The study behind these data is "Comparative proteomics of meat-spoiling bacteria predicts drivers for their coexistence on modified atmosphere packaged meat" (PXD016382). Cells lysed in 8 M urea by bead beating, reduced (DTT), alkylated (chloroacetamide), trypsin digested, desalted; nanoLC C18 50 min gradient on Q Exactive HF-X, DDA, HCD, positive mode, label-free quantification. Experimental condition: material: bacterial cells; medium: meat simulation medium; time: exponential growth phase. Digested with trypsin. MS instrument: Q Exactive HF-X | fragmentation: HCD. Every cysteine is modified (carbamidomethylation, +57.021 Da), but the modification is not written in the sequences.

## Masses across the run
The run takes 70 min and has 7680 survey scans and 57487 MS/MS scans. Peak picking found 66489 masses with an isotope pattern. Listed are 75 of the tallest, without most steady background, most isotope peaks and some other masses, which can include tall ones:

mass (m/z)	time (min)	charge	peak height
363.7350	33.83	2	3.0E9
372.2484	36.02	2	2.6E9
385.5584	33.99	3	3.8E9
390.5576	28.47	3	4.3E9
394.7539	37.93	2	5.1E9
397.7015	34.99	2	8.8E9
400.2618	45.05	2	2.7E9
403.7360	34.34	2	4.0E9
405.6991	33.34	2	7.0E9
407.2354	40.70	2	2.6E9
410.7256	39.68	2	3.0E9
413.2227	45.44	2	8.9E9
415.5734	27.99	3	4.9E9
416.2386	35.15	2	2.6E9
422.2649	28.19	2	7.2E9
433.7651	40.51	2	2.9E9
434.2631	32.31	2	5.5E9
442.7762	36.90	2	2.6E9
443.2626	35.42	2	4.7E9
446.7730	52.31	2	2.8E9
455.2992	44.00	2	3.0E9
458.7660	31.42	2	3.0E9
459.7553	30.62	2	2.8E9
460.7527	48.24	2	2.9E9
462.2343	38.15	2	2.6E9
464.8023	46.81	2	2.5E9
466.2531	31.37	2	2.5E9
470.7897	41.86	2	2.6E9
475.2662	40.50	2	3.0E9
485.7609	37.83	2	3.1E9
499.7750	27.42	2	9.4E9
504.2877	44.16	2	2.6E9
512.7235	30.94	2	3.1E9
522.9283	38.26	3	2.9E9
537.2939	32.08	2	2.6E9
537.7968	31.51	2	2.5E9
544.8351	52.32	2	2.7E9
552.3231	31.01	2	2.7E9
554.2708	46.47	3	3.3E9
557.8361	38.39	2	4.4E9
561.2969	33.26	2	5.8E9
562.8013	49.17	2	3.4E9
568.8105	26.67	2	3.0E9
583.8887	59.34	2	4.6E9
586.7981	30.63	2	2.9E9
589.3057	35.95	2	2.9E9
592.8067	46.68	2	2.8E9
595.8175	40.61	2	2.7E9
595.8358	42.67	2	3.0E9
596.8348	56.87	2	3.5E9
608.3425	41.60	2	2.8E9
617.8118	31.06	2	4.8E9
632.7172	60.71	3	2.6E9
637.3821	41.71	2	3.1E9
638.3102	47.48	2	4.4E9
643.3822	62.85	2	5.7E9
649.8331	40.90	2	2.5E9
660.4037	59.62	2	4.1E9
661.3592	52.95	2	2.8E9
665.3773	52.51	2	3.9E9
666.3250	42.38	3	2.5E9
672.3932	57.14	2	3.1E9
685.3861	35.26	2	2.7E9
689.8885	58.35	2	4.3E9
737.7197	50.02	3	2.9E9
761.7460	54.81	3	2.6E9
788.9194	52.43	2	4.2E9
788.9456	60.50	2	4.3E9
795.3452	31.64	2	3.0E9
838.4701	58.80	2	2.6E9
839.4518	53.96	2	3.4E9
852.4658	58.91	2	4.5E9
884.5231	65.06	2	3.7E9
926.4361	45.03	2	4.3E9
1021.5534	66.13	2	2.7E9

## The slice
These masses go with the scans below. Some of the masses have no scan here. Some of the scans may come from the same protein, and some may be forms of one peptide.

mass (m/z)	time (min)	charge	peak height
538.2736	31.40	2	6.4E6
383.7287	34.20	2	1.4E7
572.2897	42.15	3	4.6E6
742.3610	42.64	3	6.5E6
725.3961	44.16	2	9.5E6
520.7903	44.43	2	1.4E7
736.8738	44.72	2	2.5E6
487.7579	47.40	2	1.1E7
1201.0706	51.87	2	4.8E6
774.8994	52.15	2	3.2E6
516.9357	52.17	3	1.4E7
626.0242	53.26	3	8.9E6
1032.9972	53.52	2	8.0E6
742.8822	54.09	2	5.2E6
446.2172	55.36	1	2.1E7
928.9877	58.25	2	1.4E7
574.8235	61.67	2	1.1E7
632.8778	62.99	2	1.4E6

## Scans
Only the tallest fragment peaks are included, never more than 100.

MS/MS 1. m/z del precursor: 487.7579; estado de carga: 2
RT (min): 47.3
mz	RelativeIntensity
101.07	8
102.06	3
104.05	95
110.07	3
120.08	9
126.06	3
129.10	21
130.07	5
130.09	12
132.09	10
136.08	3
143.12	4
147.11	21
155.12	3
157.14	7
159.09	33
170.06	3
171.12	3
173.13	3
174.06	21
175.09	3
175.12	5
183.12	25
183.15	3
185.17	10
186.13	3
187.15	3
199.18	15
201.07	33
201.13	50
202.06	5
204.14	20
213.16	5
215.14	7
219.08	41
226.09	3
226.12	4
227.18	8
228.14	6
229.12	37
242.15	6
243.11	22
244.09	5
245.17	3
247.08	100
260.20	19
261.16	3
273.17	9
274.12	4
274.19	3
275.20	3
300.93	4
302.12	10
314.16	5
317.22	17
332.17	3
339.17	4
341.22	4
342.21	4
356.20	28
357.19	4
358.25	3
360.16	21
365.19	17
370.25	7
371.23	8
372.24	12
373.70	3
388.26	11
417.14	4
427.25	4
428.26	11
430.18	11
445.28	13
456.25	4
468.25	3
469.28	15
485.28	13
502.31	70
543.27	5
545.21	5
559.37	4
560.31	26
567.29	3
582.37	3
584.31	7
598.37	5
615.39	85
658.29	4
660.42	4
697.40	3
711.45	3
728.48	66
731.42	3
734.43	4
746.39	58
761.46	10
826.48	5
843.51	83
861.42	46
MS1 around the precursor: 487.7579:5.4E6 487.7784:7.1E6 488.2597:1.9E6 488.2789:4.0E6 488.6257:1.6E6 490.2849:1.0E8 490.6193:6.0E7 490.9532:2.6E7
Match: LDWDQLGK
Probability correct: 99%
Competing matches: none found
Annotated peaks: 746.39 y6, 201.13 a2, 861.42 y7, 229.12 b2, 159.09 immonium W, 560.31 y5, 147.11 y1, 129.10 y1-H2O, 204.14 y2, 317.22 y3, 365.19 y6-NH3^2, 445.28 y4, 130.09 y1-NH3, 430.18 int. WDQ, 428.26 y4-NH3, 101.07 immonium Q, 545.21 int. DWDQ, 658.29 b5, 417.14 int. DWD, 186.13 y2-H2O, 373.70 y6^2
Looks chimeric with: MDIINQLK, 2+, precursor 487.78. Ions: 247.08 b2, 260.20 y2, 360.16 b3, 388.26 y3, 502.31 y4, 615.39 y5, 728.48 y6, 843.51 y7

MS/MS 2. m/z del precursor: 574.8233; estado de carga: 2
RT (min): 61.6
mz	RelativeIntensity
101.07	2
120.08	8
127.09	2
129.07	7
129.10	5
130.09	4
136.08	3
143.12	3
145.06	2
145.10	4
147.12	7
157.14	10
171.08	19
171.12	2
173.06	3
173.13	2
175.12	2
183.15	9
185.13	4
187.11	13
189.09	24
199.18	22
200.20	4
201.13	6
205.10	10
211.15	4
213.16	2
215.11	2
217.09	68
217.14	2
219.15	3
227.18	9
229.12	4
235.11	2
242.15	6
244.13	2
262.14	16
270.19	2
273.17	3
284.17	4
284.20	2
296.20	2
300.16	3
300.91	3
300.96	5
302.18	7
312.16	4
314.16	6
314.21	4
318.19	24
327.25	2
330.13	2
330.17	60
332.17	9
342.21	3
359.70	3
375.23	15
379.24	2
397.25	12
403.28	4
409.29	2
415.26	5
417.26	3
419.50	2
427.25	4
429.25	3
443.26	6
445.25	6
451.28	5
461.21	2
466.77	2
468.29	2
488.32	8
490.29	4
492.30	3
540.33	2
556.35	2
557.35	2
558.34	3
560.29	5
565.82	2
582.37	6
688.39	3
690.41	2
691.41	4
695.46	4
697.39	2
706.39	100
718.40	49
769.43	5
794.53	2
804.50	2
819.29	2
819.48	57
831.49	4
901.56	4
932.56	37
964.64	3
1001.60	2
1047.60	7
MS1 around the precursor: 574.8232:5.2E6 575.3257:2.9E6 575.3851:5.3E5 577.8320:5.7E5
Match: TDLIMSLLDK
Probability correct: 99%
Competing matches: none found
Annotated peaks: 706.39 y6, 217.09 b2, 330.17 b3, 819.48 y7, 932.56 y8, 189.09 a2, 199.18 int. LI-CO, 262.14 y2, 375.23 y3, 227.18 int. LI, 332.17 int. IMS, 488.32 y4, 1047.60 y9, 147.12 y1, 302.18 a3, 445.25 int. LIMS, 443.26 b4, 201.13 int. SL, 314.16 int. IMS-H2O, 129.10 y1-H2O, 415.26 a4, 312.16 b3-H2O, 229.12 int. DL, 130.09 y1-NH3, 314.21 int. SLL, 688.39 y6-H2O, 244.13 y2-H2O, 565.82 precursor-H2O^2, 173.13 int. SL-CO, 296.20 int. SLL-H2O

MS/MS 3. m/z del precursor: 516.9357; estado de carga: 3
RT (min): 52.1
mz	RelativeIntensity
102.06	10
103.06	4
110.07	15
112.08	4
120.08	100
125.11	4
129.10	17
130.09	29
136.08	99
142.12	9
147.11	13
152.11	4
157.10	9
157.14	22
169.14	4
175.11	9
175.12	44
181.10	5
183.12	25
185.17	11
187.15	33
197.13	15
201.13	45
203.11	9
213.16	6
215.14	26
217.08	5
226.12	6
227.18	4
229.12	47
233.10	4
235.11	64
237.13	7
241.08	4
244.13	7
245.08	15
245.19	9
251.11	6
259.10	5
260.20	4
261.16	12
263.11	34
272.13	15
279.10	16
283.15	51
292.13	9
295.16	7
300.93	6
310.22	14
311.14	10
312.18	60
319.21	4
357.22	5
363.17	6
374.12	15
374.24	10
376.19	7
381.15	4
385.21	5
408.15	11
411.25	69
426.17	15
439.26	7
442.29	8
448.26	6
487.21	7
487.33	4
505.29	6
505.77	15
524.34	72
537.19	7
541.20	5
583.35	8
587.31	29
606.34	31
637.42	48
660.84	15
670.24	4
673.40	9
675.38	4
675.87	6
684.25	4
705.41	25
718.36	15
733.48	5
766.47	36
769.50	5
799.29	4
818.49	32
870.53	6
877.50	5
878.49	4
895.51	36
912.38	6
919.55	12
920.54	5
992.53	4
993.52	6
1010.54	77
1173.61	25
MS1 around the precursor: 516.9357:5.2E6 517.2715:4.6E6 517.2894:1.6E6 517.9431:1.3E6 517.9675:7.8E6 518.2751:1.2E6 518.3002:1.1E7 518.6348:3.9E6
Match: IDFYDEELLVHR
Probability correct: 99%
Competing matches: none found
Annotated peaks: 120.08 immonium F, 136.08 immonium Y, 1010.54 y8, 524.34 y4, 411.25 y3, 235.11 int. DF-CO, 312.18 y2, 283.15 int. FY-CO, 637.42 y5, 229.12 b2, 201.13 a2, 175.12 y1, 766.47 y6, 895.51 y7, 263.11 int. DF, 587.31 y9^2, 1173.61 y9, 279.10 int. YD, 374.12 int. DEE, 505.77 y8^2, 718.36 y11^2, 426.17 int. DFY, 245.08 int. DE, 660.84 y10^2, 110.07 immonium H, 185.17 int. LV-CO, 408.15 int. YDE, 102.06 immonium E, 311.14 int. FY, 537.19 int. YDEE, 439.26 y7-H2O^2, 376.19 b3, 295.16 y2-NH3, 487.21 int. DEEL, 213.16 int. LV, 251.11 int. YD-CO, 993.52 y8-NH3, 912.38 b7, 448.26 y7^2, 259.10 int. EE, 877.50 y7-H2O, 541.20 int. DFYD, 217.08 int. DE-CO, 992.53 y8-H2O, 227.18 int. LL, 241.08 int. EE-H2O, 319.21 y5^2, 878.49 y7-NH3
Looks chimeric with: LTLVTMNLK, 2+, precursor 516.82. Ions: 147.11 y1, 215.14 b2, 260.20 y2, 374.24 y3, 505.29 y4, 606.34 y5, 705.41 y6, 818.49 y7, 919.55 y8

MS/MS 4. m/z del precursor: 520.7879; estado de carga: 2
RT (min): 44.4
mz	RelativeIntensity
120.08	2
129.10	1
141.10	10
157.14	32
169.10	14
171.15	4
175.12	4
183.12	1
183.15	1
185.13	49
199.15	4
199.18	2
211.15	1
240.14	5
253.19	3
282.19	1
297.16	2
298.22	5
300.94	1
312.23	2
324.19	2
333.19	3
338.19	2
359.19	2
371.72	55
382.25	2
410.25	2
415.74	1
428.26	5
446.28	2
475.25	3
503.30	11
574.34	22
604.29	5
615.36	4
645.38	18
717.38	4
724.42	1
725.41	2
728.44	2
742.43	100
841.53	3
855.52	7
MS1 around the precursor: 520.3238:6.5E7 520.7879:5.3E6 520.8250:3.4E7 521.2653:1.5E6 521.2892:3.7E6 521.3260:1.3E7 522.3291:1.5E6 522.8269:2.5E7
Match: [-17.0265]-QVILEHYR
Probability correct: 90%
Competing matches: none found
Annotated peaks: 604.29 y4, 717.38 y5, 175.12 y1, 475.25 y3, 359.19 y5^2, 324.19 b3, 338.19 y2, 183.12 a2, 415.74 y6^2
Looks chimeric with: AIIPAAGLGTR, 2+, precursor 520.32. Ions: 185.13 b2, 298.22 b3, 333.19 y3, 446.28 y4, 503.30 y5, 574.34 y6, 645.38 y7, 742.43 y8, 855.52 y9

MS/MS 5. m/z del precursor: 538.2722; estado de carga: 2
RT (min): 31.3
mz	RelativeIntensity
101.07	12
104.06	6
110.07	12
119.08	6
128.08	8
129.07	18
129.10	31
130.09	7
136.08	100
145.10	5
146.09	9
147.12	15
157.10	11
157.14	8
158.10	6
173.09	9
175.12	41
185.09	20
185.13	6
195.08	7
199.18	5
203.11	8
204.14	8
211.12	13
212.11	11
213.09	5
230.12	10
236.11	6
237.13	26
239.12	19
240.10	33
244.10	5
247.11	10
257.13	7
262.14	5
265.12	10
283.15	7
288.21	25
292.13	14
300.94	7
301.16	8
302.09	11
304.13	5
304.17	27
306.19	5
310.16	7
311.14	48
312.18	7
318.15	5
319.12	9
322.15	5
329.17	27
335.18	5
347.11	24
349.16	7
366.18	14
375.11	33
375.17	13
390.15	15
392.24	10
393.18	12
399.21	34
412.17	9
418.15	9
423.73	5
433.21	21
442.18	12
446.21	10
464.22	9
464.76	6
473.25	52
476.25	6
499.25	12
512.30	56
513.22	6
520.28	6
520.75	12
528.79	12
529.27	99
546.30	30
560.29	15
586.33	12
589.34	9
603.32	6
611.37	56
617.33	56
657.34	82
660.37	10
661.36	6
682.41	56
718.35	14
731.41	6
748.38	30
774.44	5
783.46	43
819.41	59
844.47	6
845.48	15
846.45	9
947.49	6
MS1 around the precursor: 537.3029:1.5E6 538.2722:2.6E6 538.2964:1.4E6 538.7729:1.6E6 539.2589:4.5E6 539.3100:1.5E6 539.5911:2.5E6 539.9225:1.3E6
Match: QQAMAIEER
Probability correct: 99%
Competing matches: none found
Annotated peaks: 529.27 precursor-H2O^2, 819.41 y7, 617.33 y5, 311.14 b3-NH3, 175.12 y1, 240.10 b2-NH3, 546.30 y4, 748.38 y6, 304.17 y2, 433.21 y3, 239.12 b2-H2O, 366.18 y6-NH3^2, 101.07 a1, 442.18 b4-NH3, 257.13 b2, 310.16 b3-H2O, 513.22 b5-NH3, 104.06 immonium M, 158.10 y1-NH3
Looks chimeric with: AGYTAVISHR, 2+, precursor 537.80. Ions: 129.07 b2, 292.13 b3, 312.18 y2, 393.18 b4, 399.21 y3, 464.22 b5, 512.30 y4, 611.37 y5, 682.41 y6, 783.46 y7

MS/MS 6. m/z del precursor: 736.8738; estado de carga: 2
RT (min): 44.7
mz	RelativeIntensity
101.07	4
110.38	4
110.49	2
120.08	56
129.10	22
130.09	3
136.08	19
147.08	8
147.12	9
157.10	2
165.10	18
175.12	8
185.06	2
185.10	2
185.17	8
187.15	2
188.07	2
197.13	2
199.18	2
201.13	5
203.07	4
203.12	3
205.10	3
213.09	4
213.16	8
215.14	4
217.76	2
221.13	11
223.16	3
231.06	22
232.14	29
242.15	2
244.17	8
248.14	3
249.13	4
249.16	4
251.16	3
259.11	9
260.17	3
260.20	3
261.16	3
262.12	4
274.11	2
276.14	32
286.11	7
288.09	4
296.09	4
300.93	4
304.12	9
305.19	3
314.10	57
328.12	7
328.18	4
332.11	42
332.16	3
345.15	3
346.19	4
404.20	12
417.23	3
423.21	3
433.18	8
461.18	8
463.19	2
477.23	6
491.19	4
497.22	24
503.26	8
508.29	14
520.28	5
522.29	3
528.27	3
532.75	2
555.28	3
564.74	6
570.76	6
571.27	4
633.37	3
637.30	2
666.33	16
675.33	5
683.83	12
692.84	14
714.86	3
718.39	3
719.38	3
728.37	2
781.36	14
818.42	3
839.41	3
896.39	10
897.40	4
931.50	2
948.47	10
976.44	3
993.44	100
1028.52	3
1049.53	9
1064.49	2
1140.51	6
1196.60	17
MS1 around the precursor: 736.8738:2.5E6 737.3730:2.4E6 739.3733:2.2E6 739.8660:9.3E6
Match: FQFTGEELSQGTK picked at isotope +1
Probability correct: 85%
Competing matches: none found
Annotated peaks: 120.08 immonium F, 276.14 b2, 129.10 y1-H2O, 1196.60 y11, 948.47 y9, 1049.53 y10, 259.11 b2-NH3, 147.12 y1, 520.28 y5, 101.07 immonium Q, 633.37 y6, 130.09 y1-NH3, 423.21 b3, 248.14 a2, 305.19 y3

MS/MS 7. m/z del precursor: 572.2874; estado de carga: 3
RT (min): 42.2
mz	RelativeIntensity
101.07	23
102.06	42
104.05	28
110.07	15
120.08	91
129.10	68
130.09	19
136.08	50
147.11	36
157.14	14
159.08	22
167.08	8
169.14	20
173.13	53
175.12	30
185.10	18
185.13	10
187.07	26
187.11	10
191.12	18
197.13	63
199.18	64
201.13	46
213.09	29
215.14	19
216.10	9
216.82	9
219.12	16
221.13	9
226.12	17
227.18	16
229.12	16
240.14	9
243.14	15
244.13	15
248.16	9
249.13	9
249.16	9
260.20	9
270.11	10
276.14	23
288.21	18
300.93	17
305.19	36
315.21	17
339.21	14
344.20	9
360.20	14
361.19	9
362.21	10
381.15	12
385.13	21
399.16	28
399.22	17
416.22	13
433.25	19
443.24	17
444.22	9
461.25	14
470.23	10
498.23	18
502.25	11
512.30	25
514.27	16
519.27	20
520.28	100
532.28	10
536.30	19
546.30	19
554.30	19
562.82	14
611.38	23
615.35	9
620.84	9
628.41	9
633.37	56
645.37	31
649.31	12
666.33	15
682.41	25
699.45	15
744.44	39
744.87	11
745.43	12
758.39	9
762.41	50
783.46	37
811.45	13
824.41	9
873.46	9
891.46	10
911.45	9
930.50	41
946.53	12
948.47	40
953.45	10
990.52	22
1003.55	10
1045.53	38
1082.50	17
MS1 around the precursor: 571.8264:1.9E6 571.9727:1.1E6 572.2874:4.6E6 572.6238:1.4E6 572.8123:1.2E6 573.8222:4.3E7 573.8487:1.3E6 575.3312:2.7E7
Match: DKFQFTGEELSQGTK
Probability correct: 99%
Competing matches: none found
Annotated peaks: 520.28 y5, 120.08 immonium F, 129.10 y1-H2O, 633.37 y6, 762.41 y7, 102.06 immonium E, 948.47 y9, 147.11 y1, 305.19 y3, 101.07 immonium Q, 519.27 b4, 433.25 y4, 130.09 y1-NH3, 226.12 b2-H2O, 1082.50 b9, 244.13 b2, 666.33 b5, 416.22 y4-NH3, 649.31 b5-NH3, 891.46 y8, 953.45 b8, 248.16 y2, 824.41 b7

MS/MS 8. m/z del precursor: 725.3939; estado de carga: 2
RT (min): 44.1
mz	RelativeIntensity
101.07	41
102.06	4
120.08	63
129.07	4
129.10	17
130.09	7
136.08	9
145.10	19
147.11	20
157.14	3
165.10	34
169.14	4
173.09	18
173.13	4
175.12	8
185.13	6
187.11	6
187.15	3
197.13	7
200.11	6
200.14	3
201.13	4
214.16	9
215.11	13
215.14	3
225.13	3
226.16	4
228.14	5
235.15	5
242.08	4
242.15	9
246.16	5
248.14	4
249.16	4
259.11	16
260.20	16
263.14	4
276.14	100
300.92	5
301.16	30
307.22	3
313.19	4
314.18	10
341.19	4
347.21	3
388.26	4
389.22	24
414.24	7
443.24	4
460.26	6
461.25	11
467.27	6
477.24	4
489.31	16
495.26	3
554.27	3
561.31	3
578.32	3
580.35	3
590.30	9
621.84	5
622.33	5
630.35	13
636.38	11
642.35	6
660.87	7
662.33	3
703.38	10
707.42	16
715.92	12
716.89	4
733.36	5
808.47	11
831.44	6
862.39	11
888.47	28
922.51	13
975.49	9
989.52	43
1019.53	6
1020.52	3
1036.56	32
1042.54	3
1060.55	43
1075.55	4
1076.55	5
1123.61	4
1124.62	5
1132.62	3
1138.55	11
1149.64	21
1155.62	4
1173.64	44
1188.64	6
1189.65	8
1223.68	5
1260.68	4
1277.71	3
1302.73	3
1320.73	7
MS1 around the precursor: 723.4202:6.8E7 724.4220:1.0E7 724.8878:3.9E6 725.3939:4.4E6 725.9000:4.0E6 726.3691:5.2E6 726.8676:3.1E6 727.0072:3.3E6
Match: TAQLNNTAFTQLK
Probability correct: 90%
Competing matches: none found
Annotated peaks: 120.08 immonium F, 101.07 immonium Q, 1036.56 y9, 301.16 b3, 1149.64 y10, 147.11 y1, 145.10 a2, 173.09 b2, 129.10 y1-H2O, 260.20 y2, 707.42 y6, 489.31 y4, 922.51 y8, 630.35 y11-H2O^2, 636.38 y5, 808.47 y7, 414.24 b4, 130.09 y1-NH3, 1019.53 y9-NH3, 388.26 y3, 1260.68 y11-NH3, 716.89 precursor-NH3^2, 313.19 int. AQL, 1132.62 y10-NH3, 1277.71 y11
Looks chimeric with: DVVYIEAEESAAR, 2+, precursor 726.37. Ions: 175.12 y1, 215.11 b2, 246.16 y2, 314.18 b3, 477.24 b4, 733.36 y7, 975.49 y9, 1138.55 y10

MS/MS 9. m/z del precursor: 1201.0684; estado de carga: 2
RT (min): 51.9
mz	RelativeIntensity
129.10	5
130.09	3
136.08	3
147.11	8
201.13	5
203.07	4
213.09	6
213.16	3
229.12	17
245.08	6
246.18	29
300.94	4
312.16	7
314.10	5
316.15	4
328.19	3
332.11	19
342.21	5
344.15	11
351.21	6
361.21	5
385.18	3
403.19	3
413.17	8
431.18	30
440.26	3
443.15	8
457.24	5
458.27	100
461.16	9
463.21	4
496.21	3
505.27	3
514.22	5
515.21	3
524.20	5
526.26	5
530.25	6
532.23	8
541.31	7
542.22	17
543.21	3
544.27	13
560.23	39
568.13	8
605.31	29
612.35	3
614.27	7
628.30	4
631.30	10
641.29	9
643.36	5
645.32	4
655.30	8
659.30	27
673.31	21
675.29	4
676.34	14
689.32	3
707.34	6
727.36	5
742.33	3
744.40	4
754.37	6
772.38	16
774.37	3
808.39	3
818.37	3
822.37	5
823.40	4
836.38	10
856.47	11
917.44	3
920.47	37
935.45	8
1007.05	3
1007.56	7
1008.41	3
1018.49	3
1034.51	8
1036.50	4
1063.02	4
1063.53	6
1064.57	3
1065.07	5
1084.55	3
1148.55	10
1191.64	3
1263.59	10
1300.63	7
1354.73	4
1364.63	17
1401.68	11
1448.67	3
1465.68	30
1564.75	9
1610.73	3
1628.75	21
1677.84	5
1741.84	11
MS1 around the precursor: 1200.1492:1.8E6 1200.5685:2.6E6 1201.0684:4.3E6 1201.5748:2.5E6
Match: none found

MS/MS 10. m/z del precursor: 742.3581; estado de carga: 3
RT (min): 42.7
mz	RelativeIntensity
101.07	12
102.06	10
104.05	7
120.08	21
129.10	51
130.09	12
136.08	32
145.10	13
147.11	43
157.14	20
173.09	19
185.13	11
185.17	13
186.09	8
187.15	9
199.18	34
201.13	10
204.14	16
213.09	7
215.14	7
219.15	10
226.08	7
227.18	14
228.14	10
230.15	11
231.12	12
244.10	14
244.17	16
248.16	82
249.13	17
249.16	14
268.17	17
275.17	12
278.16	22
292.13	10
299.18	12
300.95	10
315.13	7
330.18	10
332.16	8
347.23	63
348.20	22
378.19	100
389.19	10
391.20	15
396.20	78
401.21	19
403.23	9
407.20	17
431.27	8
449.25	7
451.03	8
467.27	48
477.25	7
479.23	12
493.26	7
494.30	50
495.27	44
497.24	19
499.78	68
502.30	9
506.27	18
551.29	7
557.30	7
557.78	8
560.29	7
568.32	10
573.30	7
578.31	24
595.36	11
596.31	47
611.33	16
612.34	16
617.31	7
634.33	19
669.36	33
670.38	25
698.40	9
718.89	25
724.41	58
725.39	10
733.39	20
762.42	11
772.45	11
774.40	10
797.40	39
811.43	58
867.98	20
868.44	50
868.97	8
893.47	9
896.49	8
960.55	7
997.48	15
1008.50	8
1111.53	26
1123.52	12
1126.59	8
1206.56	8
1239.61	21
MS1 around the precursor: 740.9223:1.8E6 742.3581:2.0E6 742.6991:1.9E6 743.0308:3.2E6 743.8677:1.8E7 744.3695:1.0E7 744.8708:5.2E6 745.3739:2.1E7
Match: ALKDELSNNENEAYQVEMK
Probability correct: 90%
Competing matches: none found
Annotated peaks: 129.10 y1-H2O, 868.44 y7, 147.11 y1, 797.40 y6, 136.08 immonium Y, 1111.53 y9, 670.38 b6, 278.16 y2, 157.14 a2, 634.33 y5, 506.27 y4, 407.20 y3, 997.48 y8, 101.07 immonium Q, 130.09 y1-NH3, 185.13 b2, 389.19 y3-H2O, 102.06 immonium E, 557.78 b10^2, 493.26 b9^2, 104.05 immonium M, 557.30 b5, 617.31 y5-NH3

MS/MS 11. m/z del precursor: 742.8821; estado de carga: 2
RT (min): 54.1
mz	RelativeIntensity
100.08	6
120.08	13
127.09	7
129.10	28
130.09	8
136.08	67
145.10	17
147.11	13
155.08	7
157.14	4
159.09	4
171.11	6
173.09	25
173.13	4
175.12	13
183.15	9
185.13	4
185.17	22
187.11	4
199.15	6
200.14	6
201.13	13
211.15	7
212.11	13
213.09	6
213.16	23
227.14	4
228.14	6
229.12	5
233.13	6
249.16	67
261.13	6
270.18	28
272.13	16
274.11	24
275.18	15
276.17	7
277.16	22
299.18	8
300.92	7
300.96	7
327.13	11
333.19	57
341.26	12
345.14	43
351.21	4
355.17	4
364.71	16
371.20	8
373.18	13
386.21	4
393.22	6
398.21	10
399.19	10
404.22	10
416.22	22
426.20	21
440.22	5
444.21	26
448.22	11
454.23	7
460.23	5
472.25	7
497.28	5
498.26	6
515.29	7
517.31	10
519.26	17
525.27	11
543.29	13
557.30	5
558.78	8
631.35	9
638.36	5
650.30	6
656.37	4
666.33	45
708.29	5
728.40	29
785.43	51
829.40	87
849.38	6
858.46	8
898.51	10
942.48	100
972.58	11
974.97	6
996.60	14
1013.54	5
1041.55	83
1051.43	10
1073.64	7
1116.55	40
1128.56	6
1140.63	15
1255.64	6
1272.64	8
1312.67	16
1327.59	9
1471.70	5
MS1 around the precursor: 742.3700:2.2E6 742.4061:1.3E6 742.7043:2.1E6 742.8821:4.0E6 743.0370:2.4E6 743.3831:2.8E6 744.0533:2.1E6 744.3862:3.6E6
Match: ATGDVVLYFADGTR
Probability correct: 99%
Competing matches: none found
Annotated peaks: 942.48 y8, 829.40 y7, 1041.55 y9, 136.08 immonium Y, 333.19 y3, 666.33 y6, 345.14 b4, 444.21 b5, 173.09 b2, 274.11 int. TGD, 213.16 int. VL, 185.17 int. VL-CO, 416.22 a5, 426.20 b5-H2O, 519.26 y5, 145.10 a2, 1312.67 y12, 272.13 int. GDV, 1140.63 y10, 212.11 b3-H2O, 543.29 b6, 175.12 y1, 120.08 immonium F, 373.18 int. TGDV, 525.27 b6-H2O, 448.22 y4, 327.13 b4-H2O, 371.20 int. GDVV, 515.29 a6, 155.08 b2-H2O, 199.15 int. VV, 1255.64 y11, 638.36 b7-H2O, 656.37 b7
Looks chimeric with: LYSDFKDDLDDLGPNLEGAK, 3+, precursor 742.37. Ions: 147.11 y1, 275.18 y3, 277.16 b2, 404.22 y4, 517.31 y5, 631.35 y6, 728.40 y7, 785.43 y8, 898.51 y9, 1013.54 y10, 1128.56 y11, 1327.59 b11

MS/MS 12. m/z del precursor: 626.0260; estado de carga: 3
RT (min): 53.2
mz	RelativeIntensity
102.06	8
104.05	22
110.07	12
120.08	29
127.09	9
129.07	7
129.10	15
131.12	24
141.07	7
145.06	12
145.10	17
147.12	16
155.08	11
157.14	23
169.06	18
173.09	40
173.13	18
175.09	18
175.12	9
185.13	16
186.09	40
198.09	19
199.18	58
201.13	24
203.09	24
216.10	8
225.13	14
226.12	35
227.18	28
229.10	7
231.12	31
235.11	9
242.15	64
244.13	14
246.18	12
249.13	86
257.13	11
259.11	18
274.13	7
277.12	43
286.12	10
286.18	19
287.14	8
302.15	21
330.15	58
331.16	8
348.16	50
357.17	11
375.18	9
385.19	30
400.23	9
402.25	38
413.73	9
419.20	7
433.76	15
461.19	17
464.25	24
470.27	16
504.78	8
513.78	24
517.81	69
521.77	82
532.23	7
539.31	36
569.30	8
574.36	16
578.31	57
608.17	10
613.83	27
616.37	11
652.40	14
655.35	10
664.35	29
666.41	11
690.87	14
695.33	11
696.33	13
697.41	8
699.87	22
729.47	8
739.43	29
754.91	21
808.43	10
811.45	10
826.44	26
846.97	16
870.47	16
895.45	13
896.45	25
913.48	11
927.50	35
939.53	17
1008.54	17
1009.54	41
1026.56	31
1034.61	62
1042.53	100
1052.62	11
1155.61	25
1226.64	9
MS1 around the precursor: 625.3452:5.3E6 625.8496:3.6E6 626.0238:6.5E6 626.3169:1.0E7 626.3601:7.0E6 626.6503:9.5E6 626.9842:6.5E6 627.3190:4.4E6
Match: GSANNTALIPAHILEQVK
Probability correct: 90%
Competing matches: none found
Annotated peaks: 517.81 y9^2, 1034.61 y9, 330.15 b4, 198.09 b3-H2O, 574.36 y10^2, 147.12 y1, 129.10 y1-H2O, 433.76 y7^2, 145.06 b2, 246.18 y2, 110.07 immonium H, 616.37 y5, 666.41 y12^2, 102.06 immonium E, 729.47 y6, 216.10 b3

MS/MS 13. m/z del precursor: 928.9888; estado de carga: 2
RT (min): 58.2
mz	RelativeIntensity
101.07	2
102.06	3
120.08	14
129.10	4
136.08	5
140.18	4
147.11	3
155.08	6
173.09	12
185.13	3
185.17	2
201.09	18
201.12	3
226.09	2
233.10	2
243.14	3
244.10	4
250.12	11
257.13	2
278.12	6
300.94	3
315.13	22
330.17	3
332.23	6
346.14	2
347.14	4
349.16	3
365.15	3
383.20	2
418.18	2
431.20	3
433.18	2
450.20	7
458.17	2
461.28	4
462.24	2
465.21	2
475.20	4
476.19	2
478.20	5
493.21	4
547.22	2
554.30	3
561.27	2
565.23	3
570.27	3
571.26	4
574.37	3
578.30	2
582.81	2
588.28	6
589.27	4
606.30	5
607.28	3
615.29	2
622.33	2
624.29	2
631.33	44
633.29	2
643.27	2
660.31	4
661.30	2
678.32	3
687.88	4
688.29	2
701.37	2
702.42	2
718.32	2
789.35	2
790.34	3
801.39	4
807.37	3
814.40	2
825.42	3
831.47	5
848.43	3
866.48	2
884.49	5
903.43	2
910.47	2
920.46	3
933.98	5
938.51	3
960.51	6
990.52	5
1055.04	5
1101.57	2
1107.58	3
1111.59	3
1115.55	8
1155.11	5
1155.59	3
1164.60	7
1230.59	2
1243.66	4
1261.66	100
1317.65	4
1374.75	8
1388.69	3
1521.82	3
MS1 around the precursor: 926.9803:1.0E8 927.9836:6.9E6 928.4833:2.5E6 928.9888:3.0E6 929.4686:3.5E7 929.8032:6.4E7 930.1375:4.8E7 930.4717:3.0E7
Match: VLQQASEYLSYLTEGR
Probability correct: 90%
Competing matches: none found
Annotated peaks: 136.08 immonium Y, 1317.65 y11, 102.06 immonium E, 1388.69 y12, 938.51 y8, 825.42 y7, 462.24 y4, 101.07 immonium Q, 1101.57 y9, 185.17 a2, 814.40 y14-NH3^2

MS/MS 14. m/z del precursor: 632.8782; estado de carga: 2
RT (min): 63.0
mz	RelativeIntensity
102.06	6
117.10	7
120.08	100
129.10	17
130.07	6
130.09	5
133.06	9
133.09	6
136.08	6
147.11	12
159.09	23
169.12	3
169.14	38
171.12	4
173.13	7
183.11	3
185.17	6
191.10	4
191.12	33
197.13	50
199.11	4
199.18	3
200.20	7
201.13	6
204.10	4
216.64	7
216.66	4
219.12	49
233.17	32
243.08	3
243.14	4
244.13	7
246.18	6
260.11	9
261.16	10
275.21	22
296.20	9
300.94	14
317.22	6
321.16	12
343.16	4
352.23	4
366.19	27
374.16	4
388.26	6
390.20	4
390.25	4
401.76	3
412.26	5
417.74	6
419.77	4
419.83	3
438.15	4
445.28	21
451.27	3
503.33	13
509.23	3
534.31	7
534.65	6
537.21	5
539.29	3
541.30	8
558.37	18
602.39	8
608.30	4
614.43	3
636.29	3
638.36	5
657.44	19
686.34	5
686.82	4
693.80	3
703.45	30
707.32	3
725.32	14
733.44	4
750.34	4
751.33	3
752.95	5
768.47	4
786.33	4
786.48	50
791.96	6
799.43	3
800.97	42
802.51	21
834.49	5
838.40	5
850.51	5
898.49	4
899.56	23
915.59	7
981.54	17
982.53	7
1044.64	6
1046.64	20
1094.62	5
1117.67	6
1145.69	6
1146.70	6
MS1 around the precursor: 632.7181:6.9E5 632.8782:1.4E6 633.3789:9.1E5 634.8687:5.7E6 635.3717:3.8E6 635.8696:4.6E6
Match: FAFIEVLGAAVK
Probability correct: 99%
Competing matches: none found
Annotated peaks: 120.08 immonium F, 786.48 y8, 219.12 b2, 191.12 a2, 366.19 b3, 899.56 y9, 445.28 y5, 1046.64 y10, 657.44 y7, 558.37 y6, 129.10 y1-H2O, 147.11 y1, 1117.67 y11, 102.06 immonium E, 246.18 y2, 317.22 y3, 388.26 y4, 130.09 y1-NH3, 768.47 y8-H2O
Looks chimeric with: VPVPTGSLTELVTVLDKK, 3+, precursor 632.72. Ions: 197.13 b2, 275.21 y2, 296.20 b3, 503.33 y4, 602.39 y5, 638.36 b7, 703.45 y6, 802.51 y7, 915.59 y8, 981.54 b10, 1044.64 y9, 1094.62 b11, 1145.69 y10

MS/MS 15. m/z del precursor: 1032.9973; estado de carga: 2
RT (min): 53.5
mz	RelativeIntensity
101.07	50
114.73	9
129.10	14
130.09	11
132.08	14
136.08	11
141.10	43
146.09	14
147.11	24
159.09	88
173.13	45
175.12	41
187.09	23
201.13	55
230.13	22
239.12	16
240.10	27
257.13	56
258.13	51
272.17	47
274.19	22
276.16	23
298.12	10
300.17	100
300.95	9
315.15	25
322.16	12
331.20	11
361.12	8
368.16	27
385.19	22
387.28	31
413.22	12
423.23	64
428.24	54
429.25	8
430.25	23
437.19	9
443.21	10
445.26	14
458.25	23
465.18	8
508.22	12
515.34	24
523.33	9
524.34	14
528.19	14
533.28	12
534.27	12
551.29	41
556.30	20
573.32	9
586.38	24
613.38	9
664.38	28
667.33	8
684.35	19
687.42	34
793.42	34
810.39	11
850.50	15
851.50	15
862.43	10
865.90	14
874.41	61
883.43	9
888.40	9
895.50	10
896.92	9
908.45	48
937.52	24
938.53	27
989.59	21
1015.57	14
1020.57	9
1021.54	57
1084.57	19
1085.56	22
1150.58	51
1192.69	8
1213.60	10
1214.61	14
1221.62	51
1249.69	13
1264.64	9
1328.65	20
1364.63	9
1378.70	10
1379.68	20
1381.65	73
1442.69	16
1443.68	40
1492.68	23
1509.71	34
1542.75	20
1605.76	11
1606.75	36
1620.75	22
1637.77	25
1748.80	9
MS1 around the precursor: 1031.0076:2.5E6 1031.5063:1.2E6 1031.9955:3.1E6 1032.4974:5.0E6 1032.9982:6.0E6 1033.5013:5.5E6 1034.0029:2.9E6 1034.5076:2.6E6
Match: LWQQQCAELDELQFEK
Probability correct: 90%
Competing matches: none found
Annotated peaks: 300.17 b2, 159.09 immonium W, 1381.65 y11, 423.23 y3, 874.41 y14-H2O^2, 1021.54 y8, 257.13 int. QQ, 428.24 b3, 1221.62 y10, 1150.58 y9, 101.07 immonium Q, 908.45 y7, 551.29 y4, 1509.71 y12, 793.42 y6, 664.38 y5, 315.15 int. WQ, 1637.77 y13, 147.11 y1, 276.16 y2, 1492.68 y12-NH3, 1620.75 y13-NH3, 385.19 int. QQQ, 556.30 b4, 684.35 b5, 129.10 y1-H2O, 534.27 y4-NH3, 533.28 y4-H2O, 810.39 y13-H2O^2, 130.09 y1-NH3, 443.21 int. WQQ, 1364.63 y11-NH3, 1748.80 y14-NH3, 667.33 b5-NH3
Looks chimeric with: TVAWYDNEM[+15.9949]SYTAQLVR, 2+, precursor 1031.99. Ions: 175.12 y1, 201.13 b2, 272.17 b3, 274.19 y2, 387.28 y3, 458.25 b4, 515.34 y4, 586.38 y5, 687.42 y6, 850.50 y7, 937.52 y8, 1213.60 y10, 1442.69 y12

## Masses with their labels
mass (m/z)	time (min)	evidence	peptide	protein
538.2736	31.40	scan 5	QQAMAIEER	YhaN AAA domain-containing protein (A0A1D2LVH4)
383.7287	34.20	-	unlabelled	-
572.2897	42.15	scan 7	DKFQFTGEELSQGTK	YhaN AAA domain-containing protein (A0A1D2LVH4)
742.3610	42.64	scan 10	ALKDELSNNENEAYQVEMK	YhaN AAA domain-containing protein (A0A1D2LVH4)
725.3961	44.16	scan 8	TAQLNNTAFTQLK	YhaN AAA domain-containing protein (A0A1D2LVH4)
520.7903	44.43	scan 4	[-17.0265]-QVILEHYR	sufU
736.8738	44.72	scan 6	FQFTGEELSQGTK picked at isotope +1	YhaN AAA domain-containing protein (A0A1D2LVH4)
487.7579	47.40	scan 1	LDWDQLGK	YhaN AAA domain-containing protein (A0A1D2LVH4)
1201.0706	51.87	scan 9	unlabelled	-
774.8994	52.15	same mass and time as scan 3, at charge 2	IDFYDEELLVHR	YhaN AAA domain-containing protein (A0A1D2LVH4)
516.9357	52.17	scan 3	IDFYDEELLVHR	YhaN AAA domain-containing protein (A0A1D2LVH4)
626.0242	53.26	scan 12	GSANNTALIPAHILEQVK	YhaN AAA domain-containing protein (A0A1D2LVH4)
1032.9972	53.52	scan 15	LWQQQCAELDELQFEK	YhaN AAA domain-containing protein (A0A1D2LVH4)
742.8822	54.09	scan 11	ATGDVVLYFADGTR	YhaN AAA domain-containing protein (A0A1D2LVH4)
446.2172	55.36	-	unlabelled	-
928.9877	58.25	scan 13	VLQQASEYLSYLTEGR	YhaN AAA domain-containing protein (A0A1D2LVH4)
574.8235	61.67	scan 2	TDLIMSLLDK	YhaN AAA domain-containing protein (A0A1D2LVH4)
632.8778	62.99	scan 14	FAFIEVLGAAVK	YhaN AAA domain-containing protein (A0A1D2LVH4)

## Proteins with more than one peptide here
- Scans 1, 2, 3, 5, 6, 7, 8, 10, 11, 12, 13, 14 and 15: 13 peptides of YhaN AAA domain-containing protein (CNY62_03330, A0A1D2LVH4). These scans cover residues 91-104, 199-211, 276-294, 311-318, 338-355, 484-499, 664-672, 784-799, 803-814, 816-830, 839-850 and 867-876 of its 909 residues.